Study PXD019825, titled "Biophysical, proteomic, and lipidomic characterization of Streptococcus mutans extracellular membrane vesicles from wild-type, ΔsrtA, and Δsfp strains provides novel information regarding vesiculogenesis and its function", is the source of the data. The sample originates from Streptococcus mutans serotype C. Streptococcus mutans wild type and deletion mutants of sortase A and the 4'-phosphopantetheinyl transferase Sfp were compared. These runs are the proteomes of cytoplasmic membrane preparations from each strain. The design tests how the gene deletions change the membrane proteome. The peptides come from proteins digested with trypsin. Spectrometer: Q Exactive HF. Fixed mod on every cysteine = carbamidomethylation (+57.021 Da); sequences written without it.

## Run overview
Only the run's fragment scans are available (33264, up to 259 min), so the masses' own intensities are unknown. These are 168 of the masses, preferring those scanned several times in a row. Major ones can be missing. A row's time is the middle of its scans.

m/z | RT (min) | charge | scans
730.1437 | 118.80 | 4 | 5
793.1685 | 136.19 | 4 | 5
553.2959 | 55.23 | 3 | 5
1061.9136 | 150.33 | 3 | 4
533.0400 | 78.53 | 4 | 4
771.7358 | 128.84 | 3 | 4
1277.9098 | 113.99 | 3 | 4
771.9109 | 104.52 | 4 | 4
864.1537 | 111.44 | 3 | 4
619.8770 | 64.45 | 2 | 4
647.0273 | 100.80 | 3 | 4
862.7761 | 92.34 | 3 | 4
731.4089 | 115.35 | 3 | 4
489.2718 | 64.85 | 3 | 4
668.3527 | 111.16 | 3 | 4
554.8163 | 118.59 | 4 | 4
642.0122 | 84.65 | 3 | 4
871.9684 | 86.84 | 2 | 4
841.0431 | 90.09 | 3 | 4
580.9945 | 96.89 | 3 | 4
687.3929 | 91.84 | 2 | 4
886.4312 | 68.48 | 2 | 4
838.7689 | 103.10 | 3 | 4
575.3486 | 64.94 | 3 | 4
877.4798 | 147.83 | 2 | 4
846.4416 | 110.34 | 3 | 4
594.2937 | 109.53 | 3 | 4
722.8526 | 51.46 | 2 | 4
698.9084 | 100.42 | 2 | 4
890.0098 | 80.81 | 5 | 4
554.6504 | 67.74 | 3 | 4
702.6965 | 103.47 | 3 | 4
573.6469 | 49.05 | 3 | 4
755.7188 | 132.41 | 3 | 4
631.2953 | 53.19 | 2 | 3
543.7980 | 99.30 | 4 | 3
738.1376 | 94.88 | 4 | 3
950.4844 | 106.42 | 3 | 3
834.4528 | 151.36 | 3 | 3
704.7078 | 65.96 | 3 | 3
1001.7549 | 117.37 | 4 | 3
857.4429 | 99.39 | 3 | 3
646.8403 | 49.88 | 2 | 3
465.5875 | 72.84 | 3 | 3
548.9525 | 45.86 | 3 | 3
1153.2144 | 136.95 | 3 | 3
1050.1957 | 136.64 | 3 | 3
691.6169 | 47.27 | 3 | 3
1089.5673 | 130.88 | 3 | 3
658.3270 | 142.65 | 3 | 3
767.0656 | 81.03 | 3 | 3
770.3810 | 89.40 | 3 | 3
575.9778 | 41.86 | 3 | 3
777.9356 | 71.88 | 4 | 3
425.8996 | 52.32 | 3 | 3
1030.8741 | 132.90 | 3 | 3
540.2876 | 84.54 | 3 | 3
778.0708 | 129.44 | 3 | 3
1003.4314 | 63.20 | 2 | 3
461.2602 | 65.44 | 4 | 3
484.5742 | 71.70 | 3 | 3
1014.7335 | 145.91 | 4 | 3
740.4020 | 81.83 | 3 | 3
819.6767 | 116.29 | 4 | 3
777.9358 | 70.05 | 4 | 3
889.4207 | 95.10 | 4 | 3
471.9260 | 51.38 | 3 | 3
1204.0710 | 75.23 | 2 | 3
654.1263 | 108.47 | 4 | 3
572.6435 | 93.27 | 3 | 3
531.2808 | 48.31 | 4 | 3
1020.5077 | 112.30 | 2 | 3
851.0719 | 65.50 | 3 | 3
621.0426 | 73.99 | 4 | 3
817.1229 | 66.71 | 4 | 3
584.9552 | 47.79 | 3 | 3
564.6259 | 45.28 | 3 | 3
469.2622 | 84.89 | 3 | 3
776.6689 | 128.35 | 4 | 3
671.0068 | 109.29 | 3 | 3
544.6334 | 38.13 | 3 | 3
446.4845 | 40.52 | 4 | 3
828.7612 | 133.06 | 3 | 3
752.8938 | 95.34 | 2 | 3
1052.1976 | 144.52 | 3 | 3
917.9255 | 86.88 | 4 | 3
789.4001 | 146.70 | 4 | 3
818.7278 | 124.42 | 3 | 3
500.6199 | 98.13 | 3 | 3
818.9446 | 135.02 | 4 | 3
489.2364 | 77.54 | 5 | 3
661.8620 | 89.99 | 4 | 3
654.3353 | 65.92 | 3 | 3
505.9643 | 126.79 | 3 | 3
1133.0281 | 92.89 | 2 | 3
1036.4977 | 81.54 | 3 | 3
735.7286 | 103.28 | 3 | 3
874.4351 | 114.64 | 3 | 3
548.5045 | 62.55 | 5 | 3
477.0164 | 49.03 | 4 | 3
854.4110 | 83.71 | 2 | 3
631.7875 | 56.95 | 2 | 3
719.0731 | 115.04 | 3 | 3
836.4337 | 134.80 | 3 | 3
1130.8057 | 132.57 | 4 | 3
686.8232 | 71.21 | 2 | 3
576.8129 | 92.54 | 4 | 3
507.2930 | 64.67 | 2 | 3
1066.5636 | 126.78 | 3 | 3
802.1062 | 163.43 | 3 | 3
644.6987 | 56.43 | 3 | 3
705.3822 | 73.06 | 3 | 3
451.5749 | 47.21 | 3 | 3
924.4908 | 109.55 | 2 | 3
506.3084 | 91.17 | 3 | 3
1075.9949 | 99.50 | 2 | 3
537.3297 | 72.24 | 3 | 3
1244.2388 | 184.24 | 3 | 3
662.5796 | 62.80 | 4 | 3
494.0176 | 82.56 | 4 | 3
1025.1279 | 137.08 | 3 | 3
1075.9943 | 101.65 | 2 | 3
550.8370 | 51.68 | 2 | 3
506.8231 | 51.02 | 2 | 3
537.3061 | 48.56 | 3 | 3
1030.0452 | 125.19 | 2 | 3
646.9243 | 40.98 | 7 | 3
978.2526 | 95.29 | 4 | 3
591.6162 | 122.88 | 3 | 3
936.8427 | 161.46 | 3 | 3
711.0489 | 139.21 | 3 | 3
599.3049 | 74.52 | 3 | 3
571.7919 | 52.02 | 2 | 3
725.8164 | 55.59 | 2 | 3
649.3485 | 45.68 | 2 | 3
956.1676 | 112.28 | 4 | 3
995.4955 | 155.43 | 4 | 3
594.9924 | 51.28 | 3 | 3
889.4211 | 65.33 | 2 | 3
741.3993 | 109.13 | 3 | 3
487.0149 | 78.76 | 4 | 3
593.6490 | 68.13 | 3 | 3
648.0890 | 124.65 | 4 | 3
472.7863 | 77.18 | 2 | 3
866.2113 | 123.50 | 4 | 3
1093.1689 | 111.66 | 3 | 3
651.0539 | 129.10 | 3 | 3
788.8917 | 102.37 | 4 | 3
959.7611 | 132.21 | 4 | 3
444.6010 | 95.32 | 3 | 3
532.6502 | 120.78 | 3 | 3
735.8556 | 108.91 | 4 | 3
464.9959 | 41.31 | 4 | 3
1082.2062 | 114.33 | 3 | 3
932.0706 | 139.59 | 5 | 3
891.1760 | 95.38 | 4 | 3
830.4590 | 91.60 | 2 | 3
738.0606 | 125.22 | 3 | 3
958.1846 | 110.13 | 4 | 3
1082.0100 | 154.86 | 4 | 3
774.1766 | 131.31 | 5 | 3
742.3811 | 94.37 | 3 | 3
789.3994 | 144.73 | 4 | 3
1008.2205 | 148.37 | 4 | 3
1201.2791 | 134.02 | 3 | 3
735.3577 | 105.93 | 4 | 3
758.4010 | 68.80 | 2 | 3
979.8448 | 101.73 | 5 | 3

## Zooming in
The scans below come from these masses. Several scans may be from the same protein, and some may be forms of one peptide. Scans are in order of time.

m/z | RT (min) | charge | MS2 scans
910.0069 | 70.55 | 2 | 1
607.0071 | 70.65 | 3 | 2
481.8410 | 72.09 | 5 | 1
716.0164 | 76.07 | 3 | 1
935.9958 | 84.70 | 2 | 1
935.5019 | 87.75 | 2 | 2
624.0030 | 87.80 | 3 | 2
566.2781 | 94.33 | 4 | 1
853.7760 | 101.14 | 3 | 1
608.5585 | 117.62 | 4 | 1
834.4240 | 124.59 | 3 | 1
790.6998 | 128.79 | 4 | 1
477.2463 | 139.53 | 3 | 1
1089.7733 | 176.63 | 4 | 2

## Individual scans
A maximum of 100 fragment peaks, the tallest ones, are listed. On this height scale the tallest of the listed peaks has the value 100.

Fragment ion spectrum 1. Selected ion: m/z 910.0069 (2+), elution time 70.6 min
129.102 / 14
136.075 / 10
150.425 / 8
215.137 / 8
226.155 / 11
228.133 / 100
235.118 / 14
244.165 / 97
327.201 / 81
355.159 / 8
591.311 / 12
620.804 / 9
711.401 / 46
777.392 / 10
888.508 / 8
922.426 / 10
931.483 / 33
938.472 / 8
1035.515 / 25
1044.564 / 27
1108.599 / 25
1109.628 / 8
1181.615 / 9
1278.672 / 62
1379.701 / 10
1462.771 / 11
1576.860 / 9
Candidate sequences:
1. LNVITPHIGYPEQLPK (0.99)
Assignments: 129.10 = y1-H2O+, 136.08 = imm(Y), 215.14 = int IT, 226.16 = y2-H2O+, 228.13 = b2+, 235.12 = int PH, 244.17 = y2+, 327.20 = b3+, 355.16 = int PEQ, 591.31 = y10++, 711.40 = y6+, 931.48 = y8+, 1044.56 = y9+, 1108.60 = b10+, 1181.62 = y10+, 1278.67 = y11+, 1379.70 = y12+, 1462.77 = b13+

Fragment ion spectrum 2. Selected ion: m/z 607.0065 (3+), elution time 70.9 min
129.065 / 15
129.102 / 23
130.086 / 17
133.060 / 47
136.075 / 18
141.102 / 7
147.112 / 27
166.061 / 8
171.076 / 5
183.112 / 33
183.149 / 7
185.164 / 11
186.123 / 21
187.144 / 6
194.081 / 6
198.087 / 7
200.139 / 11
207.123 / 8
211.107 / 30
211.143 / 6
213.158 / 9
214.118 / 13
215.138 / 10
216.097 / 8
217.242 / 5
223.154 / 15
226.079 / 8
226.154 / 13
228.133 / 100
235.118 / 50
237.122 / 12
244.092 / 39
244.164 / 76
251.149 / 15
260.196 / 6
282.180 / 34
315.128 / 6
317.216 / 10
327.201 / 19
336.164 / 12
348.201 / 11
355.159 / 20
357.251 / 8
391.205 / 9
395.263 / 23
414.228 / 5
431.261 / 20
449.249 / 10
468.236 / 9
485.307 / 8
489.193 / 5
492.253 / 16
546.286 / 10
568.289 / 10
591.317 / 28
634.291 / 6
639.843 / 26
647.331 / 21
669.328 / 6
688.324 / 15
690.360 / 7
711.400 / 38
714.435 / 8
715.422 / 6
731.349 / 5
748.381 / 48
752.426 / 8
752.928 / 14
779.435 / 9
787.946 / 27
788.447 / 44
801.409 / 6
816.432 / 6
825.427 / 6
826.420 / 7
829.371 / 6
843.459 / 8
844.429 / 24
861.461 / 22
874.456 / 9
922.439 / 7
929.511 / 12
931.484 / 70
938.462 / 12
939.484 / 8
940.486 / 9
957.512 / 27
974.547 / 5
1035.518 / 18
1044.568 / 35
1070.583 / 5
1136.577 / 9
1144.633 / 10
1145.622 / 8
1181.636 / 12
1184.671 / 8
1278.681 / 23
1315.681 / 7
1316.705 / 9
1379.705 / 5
The same neutral mass as scan 1, in a different charge state and at about the same time. The peaks in common include scan 1's b3+, y2+, y6+, y8+, y9+, y10+, y10++ and y11+.
Candidate sequences:
1. LNVITPHIGYPEQLPK (0.99)
Assignments: 129.10 = y1-H2O+, 130.09 = y1-NH3+, 136.08 = imm(Y), 147.11 = y1+, 200.14 = a2+, 211.11 = b2-NH3+, 226.15 = y2-H2O+, 228.13 = b2+, 244.16 = y2+, 327.20 = b3+, 336.16 = int TPH, 348.20 = int PHI, 355.16 = int PEQ, 357.25 = y3+, 449.25 = int ITPH, 485.31 = y4+, 568.29 = int PHIGY, 591.32 = y10++, 639.84 = y11++, 690.36 = y12++, 711.40 = y6+, 874.46 = y7+, 931.48 = y8+, 1044.57 = y9+, 1181.64 = y10+, 1278.68 = y11+, 1316.71 = b12-H2O+

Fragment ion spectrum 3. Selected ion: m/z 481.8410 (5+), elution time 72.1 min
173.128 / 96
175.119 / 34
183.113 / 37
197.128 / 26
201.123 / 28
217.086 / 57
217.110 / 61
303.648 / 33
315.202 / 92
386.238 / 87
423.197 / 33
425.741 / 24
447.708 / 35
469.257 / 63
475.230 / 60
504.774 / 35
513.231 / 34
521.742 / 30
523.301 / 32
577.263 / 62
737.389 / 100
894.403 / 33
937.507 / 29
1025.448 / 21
Candidate sequences:
1. MKARDEYMQMLASIDVHAPAK (0.99)
Assignments: 201.12 = y2-NH3+, 315.20 = y3+, 386.24 = y4+, 423.20 = int DVHA, 425.74 = y8++, 447.71 = b7++, 469.26 = y9++, 504.77 = y10++, 513.23 = b8++, 523.30 = y5+, 577.26 = b9++, 737.39 = y7+, 894.40 = b7+, 937.51 = y9+, 1025.45 = b8+

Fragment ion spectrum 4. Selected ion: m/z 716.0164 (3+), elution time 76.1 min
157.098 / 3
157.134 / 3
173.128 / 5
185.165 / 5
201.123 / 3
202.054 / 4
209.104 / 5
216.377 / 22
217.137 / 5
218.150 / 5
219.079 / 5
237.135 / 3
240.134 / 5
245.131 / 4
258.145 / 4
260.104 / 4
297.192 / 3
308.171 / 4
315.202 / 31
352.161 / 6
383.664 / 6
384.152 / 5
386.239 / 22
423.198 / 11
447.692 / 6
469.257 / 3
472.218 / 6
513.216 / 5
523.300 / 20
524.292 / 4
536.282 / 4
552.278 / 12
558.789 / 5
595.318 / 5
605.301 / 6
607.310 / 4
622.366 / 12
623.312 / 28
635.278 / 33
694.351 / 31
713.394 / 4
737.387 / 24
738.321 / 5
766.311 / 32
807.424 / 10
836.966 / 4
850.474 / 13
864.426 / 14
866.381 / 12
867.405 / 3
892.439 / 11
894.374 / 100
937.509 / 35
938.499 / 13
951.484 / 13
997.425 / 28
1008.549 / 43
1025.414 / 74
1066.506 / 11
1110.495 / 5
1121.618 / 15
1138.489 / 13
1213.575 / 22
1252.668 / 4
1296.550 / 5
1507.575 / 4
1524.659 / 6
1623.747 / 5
Relative to scan 3, this peptide measures about 259.14 Da lighter. Recurring here: that scan's y3+, y4+, y5+, y7+, y9+ and y9++. Shifted by that mass, divided by the ion's charge: scan 3's b7+ to 635.28 (b5+ here), b8+ to 766.31 (b6+ here), b8++ to 383.66 (b6++ here), b9++ to 447.69 (b7++ here).
Candidate sequences:
1. ARDEYMQMLASIDVHAPAK (0.99)
Assignments: 201.12 = y2-NH3+, 209.10 = int HA, 217.14 = int ML-CO, 218.15 = y2+, 237.14 = int VH, 240.13 = int APA, 245.13 = int ML, 260.10 = int MQ, 297.19 = y3-H2O+, 308.17 = int VHA, 315.20 = y3+, 352.16 = int DVH, 383.66 = b6++, 386.24 = y4+, 423.20 = int DVHA, 447.69 = b7++, 469.26 = y9++, 472.22 = b4+, 513.22 = b8++, 523.30 = y5+, 622.37 = y6+, 635.28 = b5+, 737.39 = y7+, 738.32 = a6+, 766.31 = b6+, 850.47 = y8+, 866.38 = a7+, 894.37 = b7+, 937.51 = y9+, 997.43 = a8+, 1008.55 = y10+, 1025.41 = b8+, 1121.62 = y11+, 1138.49 = b9+, 1252.67 = y12+, 1296.55 = b11+, 1524.66 = b13+, 1623.75 = b14+

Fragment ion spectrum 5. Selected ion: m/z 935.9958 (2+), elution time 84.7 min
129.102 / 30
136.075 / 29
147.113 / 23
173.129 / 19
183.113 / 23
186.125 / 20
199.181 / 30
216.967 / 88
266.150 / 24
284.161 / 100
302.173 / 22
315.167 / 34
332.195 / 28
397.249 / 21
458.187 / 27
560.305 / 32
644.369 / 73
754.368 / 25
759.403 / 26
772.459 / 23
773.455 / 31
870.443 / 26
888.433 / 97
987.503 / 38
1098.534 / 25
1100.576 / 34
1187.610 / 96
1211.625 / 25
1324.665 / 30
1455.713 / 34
Candidate sequences:
1. IIDDNLSLVEN(deam)AQNLAK (0.85)
Assignments: 129.10 = y1-H2O+, 147.11 = y1+, 199.18 = a2+, 315.17 = int NLS, 458.19 = int IDDN, 644.37 = y6+, 754.37 = b7-NH3+, 759.40 = y7+, 870.44 = y8-H2O+, 888.43 = y8+, 987.50 = y9+, 1100.58 = y10+, 1187.61 = y11+

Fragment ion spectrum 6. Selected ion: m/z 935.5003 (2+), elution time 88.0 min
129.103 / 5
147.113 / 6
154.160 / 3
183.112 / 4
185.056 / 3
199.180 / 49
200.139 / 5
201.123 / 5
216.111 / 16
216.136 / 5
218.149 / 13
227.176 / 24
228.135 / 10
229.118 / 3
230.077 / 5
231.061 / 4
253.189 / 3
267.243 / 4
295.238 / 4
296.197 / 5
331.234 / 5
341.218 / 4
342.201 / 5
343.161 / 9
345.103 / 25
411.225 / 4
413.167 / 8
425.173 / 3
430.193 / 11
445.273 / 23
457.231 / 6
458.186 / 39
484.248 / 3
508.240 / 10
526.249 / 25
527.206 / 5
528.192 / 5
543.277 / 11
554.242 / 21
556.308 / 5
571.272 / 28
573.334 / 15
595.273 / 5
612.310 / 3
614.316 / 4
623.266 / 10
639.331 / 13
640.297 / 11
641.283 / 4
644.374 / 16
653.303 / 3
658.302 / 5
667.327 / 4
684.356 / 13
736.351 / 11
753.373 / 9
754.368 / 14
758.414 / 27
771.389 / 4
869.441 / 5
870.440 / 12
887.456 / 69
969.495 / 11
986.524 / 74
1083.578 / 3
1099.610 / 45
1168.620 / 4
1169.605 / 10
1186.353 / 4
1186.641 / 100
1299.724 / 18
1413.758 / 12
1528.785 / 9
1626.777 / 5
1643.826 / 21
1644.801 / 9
Compared with scan 5, this peptide measures about 0.99 Da lighter. Shared peaks include scan 5's y1+ and y6+. Shifted by that mass: scan 5's y7+ to 758.41, y8+ to 887.46, y9+ to 986.52, y11+ to 1186.64.
Candidate sequences:
1. IIDDNLSLVENAQNLAK (0.99)
Assignments: 129.10 = y1-H2O+, 147.11 = y1+, 199.18 = a2+, 200.14 = y2-H2O+, 201.12 = y2-NH3+, 218.15 = y2+, 227.18 = b2+, 228.14 = int NL, 229.12 = int ID, 230.08 = int DN, 231.06 = int DD, 331.23 = y3+, 342.20 = b3+, 343.16 = int DNL, 345.10 = int DDN, 430.19 = int DNLS, 445.27 = y4+, 457.23 = b4+, 458.19 = int IDDN, 543.28 = a5+, 554.24 = b5-NH3+, 556.31 = y5-NH3+, 571.27 = b5+, 573.33 = y5+, 644.37 = y6+, 667.33 = b6-NH3+, 684.36 = b6+, 753.37 = b7-H2O+, 754.37 = b7-NH3+, 758.41 = y7+, 771.39 = b7+, 869.44 = y8-H2O+, 870.44 = y8-NH3+, 887.46 = y8+, 969.50 = y9-NH3+, 986.52 = y9+, 1099.61 = y10+, 1168.62 = y11-H2O+, 1169.61 = y11-NH3+, 1186.64 = y11+, 1299.72 = y12+, 1413.76 = y13+, 1528.79 = y14+, 1626.78 = y15-NH3+, 1643.83 = y15+

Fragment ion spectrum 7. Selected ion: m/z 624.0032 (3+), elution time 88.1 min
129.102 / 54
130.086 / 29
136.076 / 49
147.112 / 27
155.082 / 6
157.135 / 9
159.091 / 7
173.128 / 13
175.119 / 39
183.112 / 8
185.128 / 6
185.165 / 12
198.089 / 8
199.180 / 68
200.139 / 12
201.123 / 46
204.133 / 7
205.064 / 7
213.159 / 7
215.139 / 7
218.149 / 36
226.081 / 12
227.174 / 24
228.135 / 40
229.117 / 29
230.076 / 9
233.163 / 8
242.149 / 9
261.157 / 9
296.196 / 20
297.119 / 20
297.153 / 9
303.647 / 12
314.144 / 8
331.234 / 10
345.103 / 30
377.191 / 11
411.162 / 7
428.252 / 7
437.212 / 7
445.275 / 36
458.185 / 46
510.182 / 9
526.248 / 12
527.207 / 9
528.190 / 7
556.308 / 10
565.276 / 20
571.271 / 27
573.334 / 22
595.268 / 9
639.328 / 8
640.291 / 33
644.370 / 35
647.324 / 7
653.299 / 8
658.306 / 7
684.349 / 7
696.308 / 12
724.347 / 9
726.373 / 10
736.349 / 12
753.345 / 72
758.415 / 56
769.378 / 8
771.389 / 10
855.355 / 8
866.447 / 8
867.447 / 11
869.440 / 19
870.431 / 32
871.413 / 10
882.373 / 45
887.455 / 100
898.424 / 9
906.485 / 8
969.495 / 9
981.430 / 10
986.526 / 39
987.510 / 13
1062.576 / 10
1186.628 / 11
The same neutral mass as scan 6, at another charge and at about the same time. Shared peaks include that scan's y3+, y4+, y5+, y6+, y7+, y8+, y9+ and y11+.
Candidate sequences:
1. IIDDNLSLVENAQNLAK (0.99)
Assignments: 129.10 = y1-H2O+, 130.09 = y1-NH3+, 147.11 = y1+, 157.14 = int LA-CO, 185.13 = int LA, 185.17 = int LV-CO, 199.18 = a2+, 200.14 = y2-H2O+, 201.12 = y2-NH3+, 213.16 = int LV, 218.15 = y2+, 227.17 = b2+, 228.14 = int NL, 229.12 = int ID, 230.08 = int DN, 314.14 = int NAQ, 331.23 = y3+, 345.10 = int DDN, 428.25 = y4-NH3+, 445.28 = y4+, 458.19 = int IDDN, 556.31 = y5-NH3+, 571.27 = b5+, 573.33 = y5+, 644.37 = y6+, 684.35 = b6+, 758.42 = y7+, 771.39 = b7+, 867.45 = b8-NH3+, 869.44 = y8-H2O+, 870.43 = y8-NH3+, 887.46 = y8+, 969.50 = y9-NH3+, 986.53 = y9+, 1186.63 = y11+

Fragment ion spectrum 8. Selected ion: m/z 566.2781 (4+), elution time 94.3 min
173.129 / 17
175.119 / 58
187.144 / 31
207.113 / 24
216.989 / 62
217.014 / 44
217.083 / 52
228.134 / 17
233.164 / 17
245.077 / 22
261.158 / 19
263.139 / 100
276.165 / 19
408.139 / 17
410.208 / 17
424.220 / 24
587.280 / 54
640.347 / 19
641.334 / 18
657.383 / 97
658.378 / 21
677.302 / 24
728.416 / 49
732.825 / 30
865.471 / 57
Candidate sequences:
1. DEYMQMLASIDVHAPAKWR isolated at M+1 (0.90)
Assignments: 175.12 = y1+, 217.08 = a2+, 245.08 = b2+, 408.14 = b3+, 640.35 = y11++, 657.38 = y5+, 728.42 = y6+, 865.47 = y7+

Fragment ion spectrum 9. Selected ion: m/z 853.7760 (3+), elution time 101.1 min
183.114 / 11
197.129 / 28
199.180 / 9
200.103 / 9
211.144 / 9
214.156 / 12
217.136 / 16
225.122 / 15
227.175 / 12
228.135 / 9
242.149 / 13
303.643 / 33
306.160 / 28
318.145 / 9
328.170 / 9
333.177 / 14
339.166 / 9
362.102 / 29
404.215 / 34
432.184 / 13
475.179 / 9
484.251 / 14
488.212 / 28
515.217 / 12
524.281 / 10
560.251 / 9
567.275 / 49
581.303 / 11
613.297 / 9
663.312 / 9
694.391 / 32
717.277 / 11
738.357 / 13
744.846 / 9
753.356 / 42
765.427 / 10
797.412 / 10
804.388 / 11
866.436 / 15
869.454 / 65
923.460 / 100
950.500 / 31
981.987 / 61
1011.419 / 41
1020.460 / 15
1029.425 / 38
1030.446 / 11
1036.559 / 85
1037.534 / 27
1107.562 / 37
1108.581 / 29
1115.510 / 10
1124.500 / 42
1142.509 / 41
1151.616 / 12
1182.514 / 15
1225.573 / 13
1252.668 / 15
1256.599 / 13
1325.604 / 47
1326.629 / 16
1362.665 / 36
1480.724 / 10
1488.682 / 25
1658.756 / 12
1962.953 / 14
Candidate sequences:
1. KAAFYLAQGPYNQALGLWYAGEK (0.99)
Assignments: 183.11 = b2-NH3+, 242.15 = int ALG, 318.15 = int GPY, 333.18 = y3+, 404.22 = y4+, 432.18 = int GPYN, 524.28 = b10++, 567.28 = y5+, 581.30 = b5+, 694.39 = b6+, 753.36 = y6+, 765.43 = b7+, 866.44 = y7+, 923.46 = y8+, 950.50 = b9+, 1036.56 = y9+, 1107.56 = y10+

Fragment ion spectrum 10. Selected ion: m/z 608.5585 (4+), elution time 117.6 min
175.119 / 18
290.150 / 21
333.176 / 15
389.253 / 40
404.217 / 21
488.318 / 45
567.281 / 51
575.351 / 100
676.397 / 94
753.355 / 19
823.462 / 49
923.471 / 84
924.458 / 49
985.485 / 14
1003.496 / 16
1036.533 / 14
Compared with scan 9, the neutral mass is about 128.10 Da lighter. Recurring here: that scan's y3+, y4+, y5+, y6+ and y8+.
Candidate sequences:
1. AAFYLAQGPYNQALGLWYAGEK (0.90)
Assignments: 290.15 = b3+, 333.18 = y3+, 404.22 = y4+, 567.28 = y5+, 753.36 = y6+, 923.47 = y8+, 924.46 = y17-H2O++, 1036.53 = y9+
Likely interfering peptide: EADIKFDLAFTSVLTR (3+), giving 175.12 = y1+, 389.25 = y3+, 488.32 = y4+, 575.35 = y5+, 676.40 = y6+, 823.46 = y7+

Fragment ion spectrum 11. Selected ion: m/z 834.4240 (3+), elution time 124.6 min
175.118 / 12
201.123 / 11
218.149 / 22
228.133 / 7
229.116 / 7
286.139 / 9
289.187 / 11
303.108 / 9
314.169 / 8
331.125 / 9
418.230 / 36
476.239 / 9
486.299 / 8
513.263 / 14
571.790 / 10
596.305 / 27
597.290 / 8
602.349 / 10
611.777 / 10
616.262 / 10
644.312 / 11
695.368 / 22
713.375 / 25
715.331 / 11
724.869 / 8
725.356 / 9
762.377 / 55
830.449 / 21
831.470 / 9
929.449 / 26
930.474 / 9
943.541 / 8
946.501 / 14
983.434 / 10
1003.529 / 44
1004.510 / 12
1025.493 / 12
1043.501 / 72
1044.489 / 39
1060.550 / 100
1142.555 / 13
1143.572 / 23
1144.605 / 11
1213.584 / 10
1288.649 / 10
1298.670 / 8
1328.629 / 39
Candidate sequences:
1. VN(deam)GQLTVSENVADLGGLACALEAAK (0.90)
Assignments: 201.12 = y2-NH3+, 218.15 = y2+, 228.13 = int LGG, 229.12 = int DL, 286.14 = int VAD, 289.19 = y3+, 314.17 = int ALE, 331.13 = int SEN, 418.23 = y4+, 513.26 = b5+, 596.31 = b6-H2O+, 597.29 = b6-NH3+, 602.35 = y6+, 695.37 = b7-H2O+, 713.38 = b7+, 762.38 = y7+, 929.45 = b9+, 946.50 = y9+, 1003.53 = y10+, 1025.49 = b10-H2O+, 1043.50 = b10+, 1060.55 = y11+, 1142.56 = b11+, 1213.58 = b12+, 1288.65 = y13+, 1328.63 = b13+

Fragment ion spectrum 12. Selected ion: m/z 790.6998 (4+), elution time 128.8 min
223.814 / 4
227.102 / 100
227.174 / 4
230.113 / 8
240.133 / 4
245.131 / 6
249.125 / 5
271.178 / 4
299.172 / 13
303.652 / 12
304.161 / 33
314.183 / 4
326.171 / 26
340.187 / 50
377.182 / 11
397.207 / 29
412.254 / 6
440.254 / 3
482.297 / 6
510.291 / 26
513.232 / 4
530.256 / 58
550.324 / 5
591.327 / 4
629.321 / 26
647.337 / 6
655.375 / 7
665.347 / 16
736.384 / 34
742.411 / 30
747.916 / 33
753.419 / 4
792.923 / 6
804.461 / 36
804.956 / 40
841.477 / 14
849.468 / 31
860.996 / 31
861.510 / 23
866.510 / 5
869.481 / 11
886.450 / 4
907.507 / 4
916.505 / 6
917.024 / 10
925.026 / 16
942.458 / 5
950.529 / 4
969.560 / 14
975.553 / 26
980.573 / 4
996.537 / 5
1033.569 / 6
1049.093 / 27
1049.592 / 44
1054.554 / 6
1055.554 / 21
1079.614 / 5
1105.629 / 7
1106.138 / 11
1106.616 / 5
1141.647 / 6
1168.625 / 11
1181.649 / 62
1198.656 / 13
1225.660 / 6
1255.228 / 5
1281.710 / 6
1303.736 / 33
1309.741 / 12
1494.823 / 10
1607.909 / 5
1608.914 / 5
Candidate sequences:
1. LTPELPLDAIFTQILGQKPDKVIVPEER (0.99)
Assignments: 227.10 = int PE, 227.17 = int IL, 230.11 = int TQ, 249.13 = int FT, 299.17 = int LGQ, 304.16 = y2+, 314.18 = int GQK, 326.17 = int PLD, 340.19 = int PEL, 377.18 = int FTQ, 397.21 = int PLDA, 412.25 = int QILG, 510.29 = int PLDAI, 513.23 = y4-NH3+, 530.26 = y4+, 550.32 = int PELPL, 591.33 = y10++, 629.32 = y5+, 655.38 = y11++, 665.35 = int PELPLD, 742.41 = y6+, 747.92 = y13++, 804.46 = y14++, 804.96 = y14++ M+1, 841.48 = y7+, 861.00 = y15++, 869.48 = y23+++, 916.51 = y16-NH3++, 925.03 = y16++, 950.53 = b9+, 969.56 = y8+, 975.55 = y17++, 1049.09 = y18++, 1049.59 = y18++ M+1, 1105.63 = y19++, 1106.14 = y19++ M+1, 1181.65 = y10+, 1198.66 = y21++, 1255.23 = y22++, 1303.74 = y23++, 1309.74 = y11+, 1494.82 = y13+, 1607.91 = y14+, 1608.91 = y14+ M+1

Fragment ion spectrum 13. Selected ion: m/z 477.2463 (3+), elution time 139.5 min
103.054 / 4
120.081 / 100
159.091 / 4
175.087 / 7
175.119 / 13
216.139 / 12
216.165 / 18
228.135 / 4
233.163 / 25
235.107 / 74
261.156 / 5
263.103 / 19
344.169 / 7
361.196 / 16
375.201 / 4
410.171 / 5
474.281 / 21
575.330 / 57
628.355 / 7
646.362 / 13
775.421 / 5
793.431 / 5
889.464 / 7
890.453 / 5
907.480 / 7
Candidate sequences:
1. DFFINFATIWR (0.99)
Assignments: 120.08 = imm(F), 159.09 = imm(W), 175.12 = y1+, 228.14 = int IN, 235.11 = a2+, 263.10 = b2+, 344.17 = y2-NH3+, 361.20 = y2+, 375.20 = int FIN, 410.17 = b3+, 474.28 = y3+, 575.33 = y4+, 628.36 = y5-H2O+, 646.36 = y5+, 775.42 = y6-H2O+, 793.43 = y6+, 889.46 = y7-H2O+, 890.45 = y7-NH3+, 907.48 = y7+

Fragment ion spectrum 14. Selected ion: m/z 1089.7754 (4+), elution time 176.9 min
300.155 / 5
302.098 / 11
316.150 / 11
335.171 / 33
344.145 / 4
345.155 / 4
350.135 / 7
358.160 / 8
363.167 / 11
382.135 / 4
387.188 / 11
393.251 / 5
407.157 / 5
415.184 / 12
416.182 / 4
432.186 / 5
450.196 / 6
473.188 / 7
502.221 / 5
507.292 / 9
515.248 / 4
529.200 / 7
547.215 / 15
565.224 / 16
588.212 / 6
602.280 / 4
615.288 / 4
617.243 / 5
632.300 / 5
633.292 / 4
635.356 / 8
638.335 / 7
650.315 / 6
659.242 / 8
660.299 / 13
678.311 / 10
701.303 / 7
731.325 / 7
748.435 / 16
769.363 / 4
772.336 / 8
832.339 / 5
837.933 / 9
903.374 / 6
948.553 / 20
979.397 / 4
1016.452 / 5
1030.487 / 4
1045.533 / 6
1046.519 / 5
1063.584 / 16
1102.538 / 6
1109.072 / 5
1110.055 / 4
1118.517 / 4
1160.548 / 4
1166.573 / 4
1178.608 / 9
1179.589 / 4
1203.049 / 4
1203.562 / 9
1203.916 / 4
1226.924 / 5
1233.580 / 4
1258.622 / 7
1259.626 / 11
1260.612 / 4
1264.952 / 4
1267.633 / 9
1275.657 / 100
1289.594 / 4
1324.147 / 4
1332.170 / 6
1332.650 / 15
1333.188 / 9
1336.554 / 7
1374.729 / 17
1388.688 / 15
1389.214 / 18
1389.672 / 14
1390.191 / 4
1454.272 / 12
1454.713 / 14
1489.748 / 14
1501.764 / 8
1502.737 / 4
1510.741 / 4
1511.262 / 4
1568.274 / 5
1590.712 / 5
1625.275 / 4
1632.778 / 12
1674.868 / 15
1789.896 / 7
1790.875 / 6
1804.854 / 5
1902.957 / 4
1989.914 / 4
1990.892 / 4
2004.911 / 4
Candidate sequences:
1. TGGFSDLADDIEDLMLETTDKWLDGKDVPDDSILQNFVK (0.99)
Assignments: 300.16 = int DLA, 302.10 = int ADD, 316.15 = int SDL, 335.17 = a4+, 344.15 = int DDI, 345.16 = b4-H2O+, 350.14 = int FSD, 358.16 = int DIE, 363.17 = b4+, 387.19 = int SDLA, 393.25 = y3+, 407.16 = int GFSD, 415.18 = int DLAD, 432.19 = b5-H2O+, 450.20 = b5+, 473.19 = int DDIE, 507.29 = y4+, 547.22 = b6-H2O+, 565.22 = b6+, 635.36 = y5+, 638.34 = y11++, 650.32 = a7+, 660.30 = b7-H2O+, 678.31 = b7+, 731.33 = b8-H2O+, 748.44 = y6+, 837.93 = y15++, 948.55 = y8+, 979.40 = b10+, 1063.58 = y9+, 1109.07 = y19++, 1166.57 = y20++, 1178.61 = y10+, 1203.56 = b33+++, 1226.92 = y32+++, 1258.62 = y11-NH3+, 1267.63 = y22++, 1275.66 = y11+, 1332.17 = y23++, 1336.55 = b13+, 1374.73 = y12+, 1388.69 = y24++, 1489.75 = y13+, 1501.76 = y26-H2O++, 1510.74 = y26++, 1568.27 = y27++, 1632.78 = y28++, 1674.87 = y15+, 1789.90 = y16+, 1804.85 = b33++, 1902.96 = y17+

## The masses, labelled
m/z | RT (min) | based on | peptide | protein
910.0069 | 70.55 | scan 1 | LNVITPHIGYPEQLPK | Endopeptidase (A0AAX1K123)
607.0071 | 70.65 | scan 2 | LNVITPHIGYPEQLPK | Endopeptidase (A0AAX1K123)
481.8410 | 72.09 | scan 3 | MKARDEYMQMLASIDVHAPAK | Endopeptidase (A0AAX1K123)
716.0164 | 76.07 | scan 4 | ARDEYMQMLASIDVHAPAK | Endopeptidase (A0AAX1K123)
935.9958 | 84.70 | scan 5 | IIDDNLSLVEN(deam)AQNLAK | a variant or close relative of Endopeptidase (A0AAX1K123)
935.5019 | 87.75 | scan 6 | IIDDNLSLVENAQNLAK | a variant or close relative of Endopeptidase (A0AAX1K123)
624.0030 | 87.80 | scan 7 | IIDDNLSLVENAQNLAK | a variant or close relative of Endopeptidase (A0AAX1K123)
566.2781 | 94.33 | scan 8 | DEYMQMLASIDVHAPAKWR isolated at M+1 | Endopeptidase (A0AAX1K123)
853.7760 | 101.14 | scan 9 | KAAFYLAQGPYNQALGLWYAGEK | Endopeptidase (A0AAX1K123)
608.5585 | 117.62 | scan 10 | AAFYLAQGPYNQALGLWYAGEK | Endopeptidase (A0AAX1K123)
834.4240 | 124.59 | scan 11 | VN(deam)GQLTVSENVADLGGLACALEAAK | Endopeptidase (A0AAX1K123)
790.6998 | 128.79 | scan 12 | LTPELPLDAIFTQILGQKPDKVIVPEER | Endopeptidase (A0AAX1K123)
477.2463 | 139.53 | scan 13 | DFFINFATIWR | Endopeptidase (A0AAX1K123)
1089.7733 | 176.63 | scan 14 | TGGFSDLADDIEDLMLETTDKWLDGKDVPDDSILQNFVK | Endopeptidase (A0AAX1K123)

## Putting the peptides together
- Scans 1, 2, 3, 4, 5, 6, 7, 8, 9, 10, 11, 12, 13 and 14: 11 peptides of Endopeptidase (IGS65_006990, A0AAX1K123) or of its close relatives.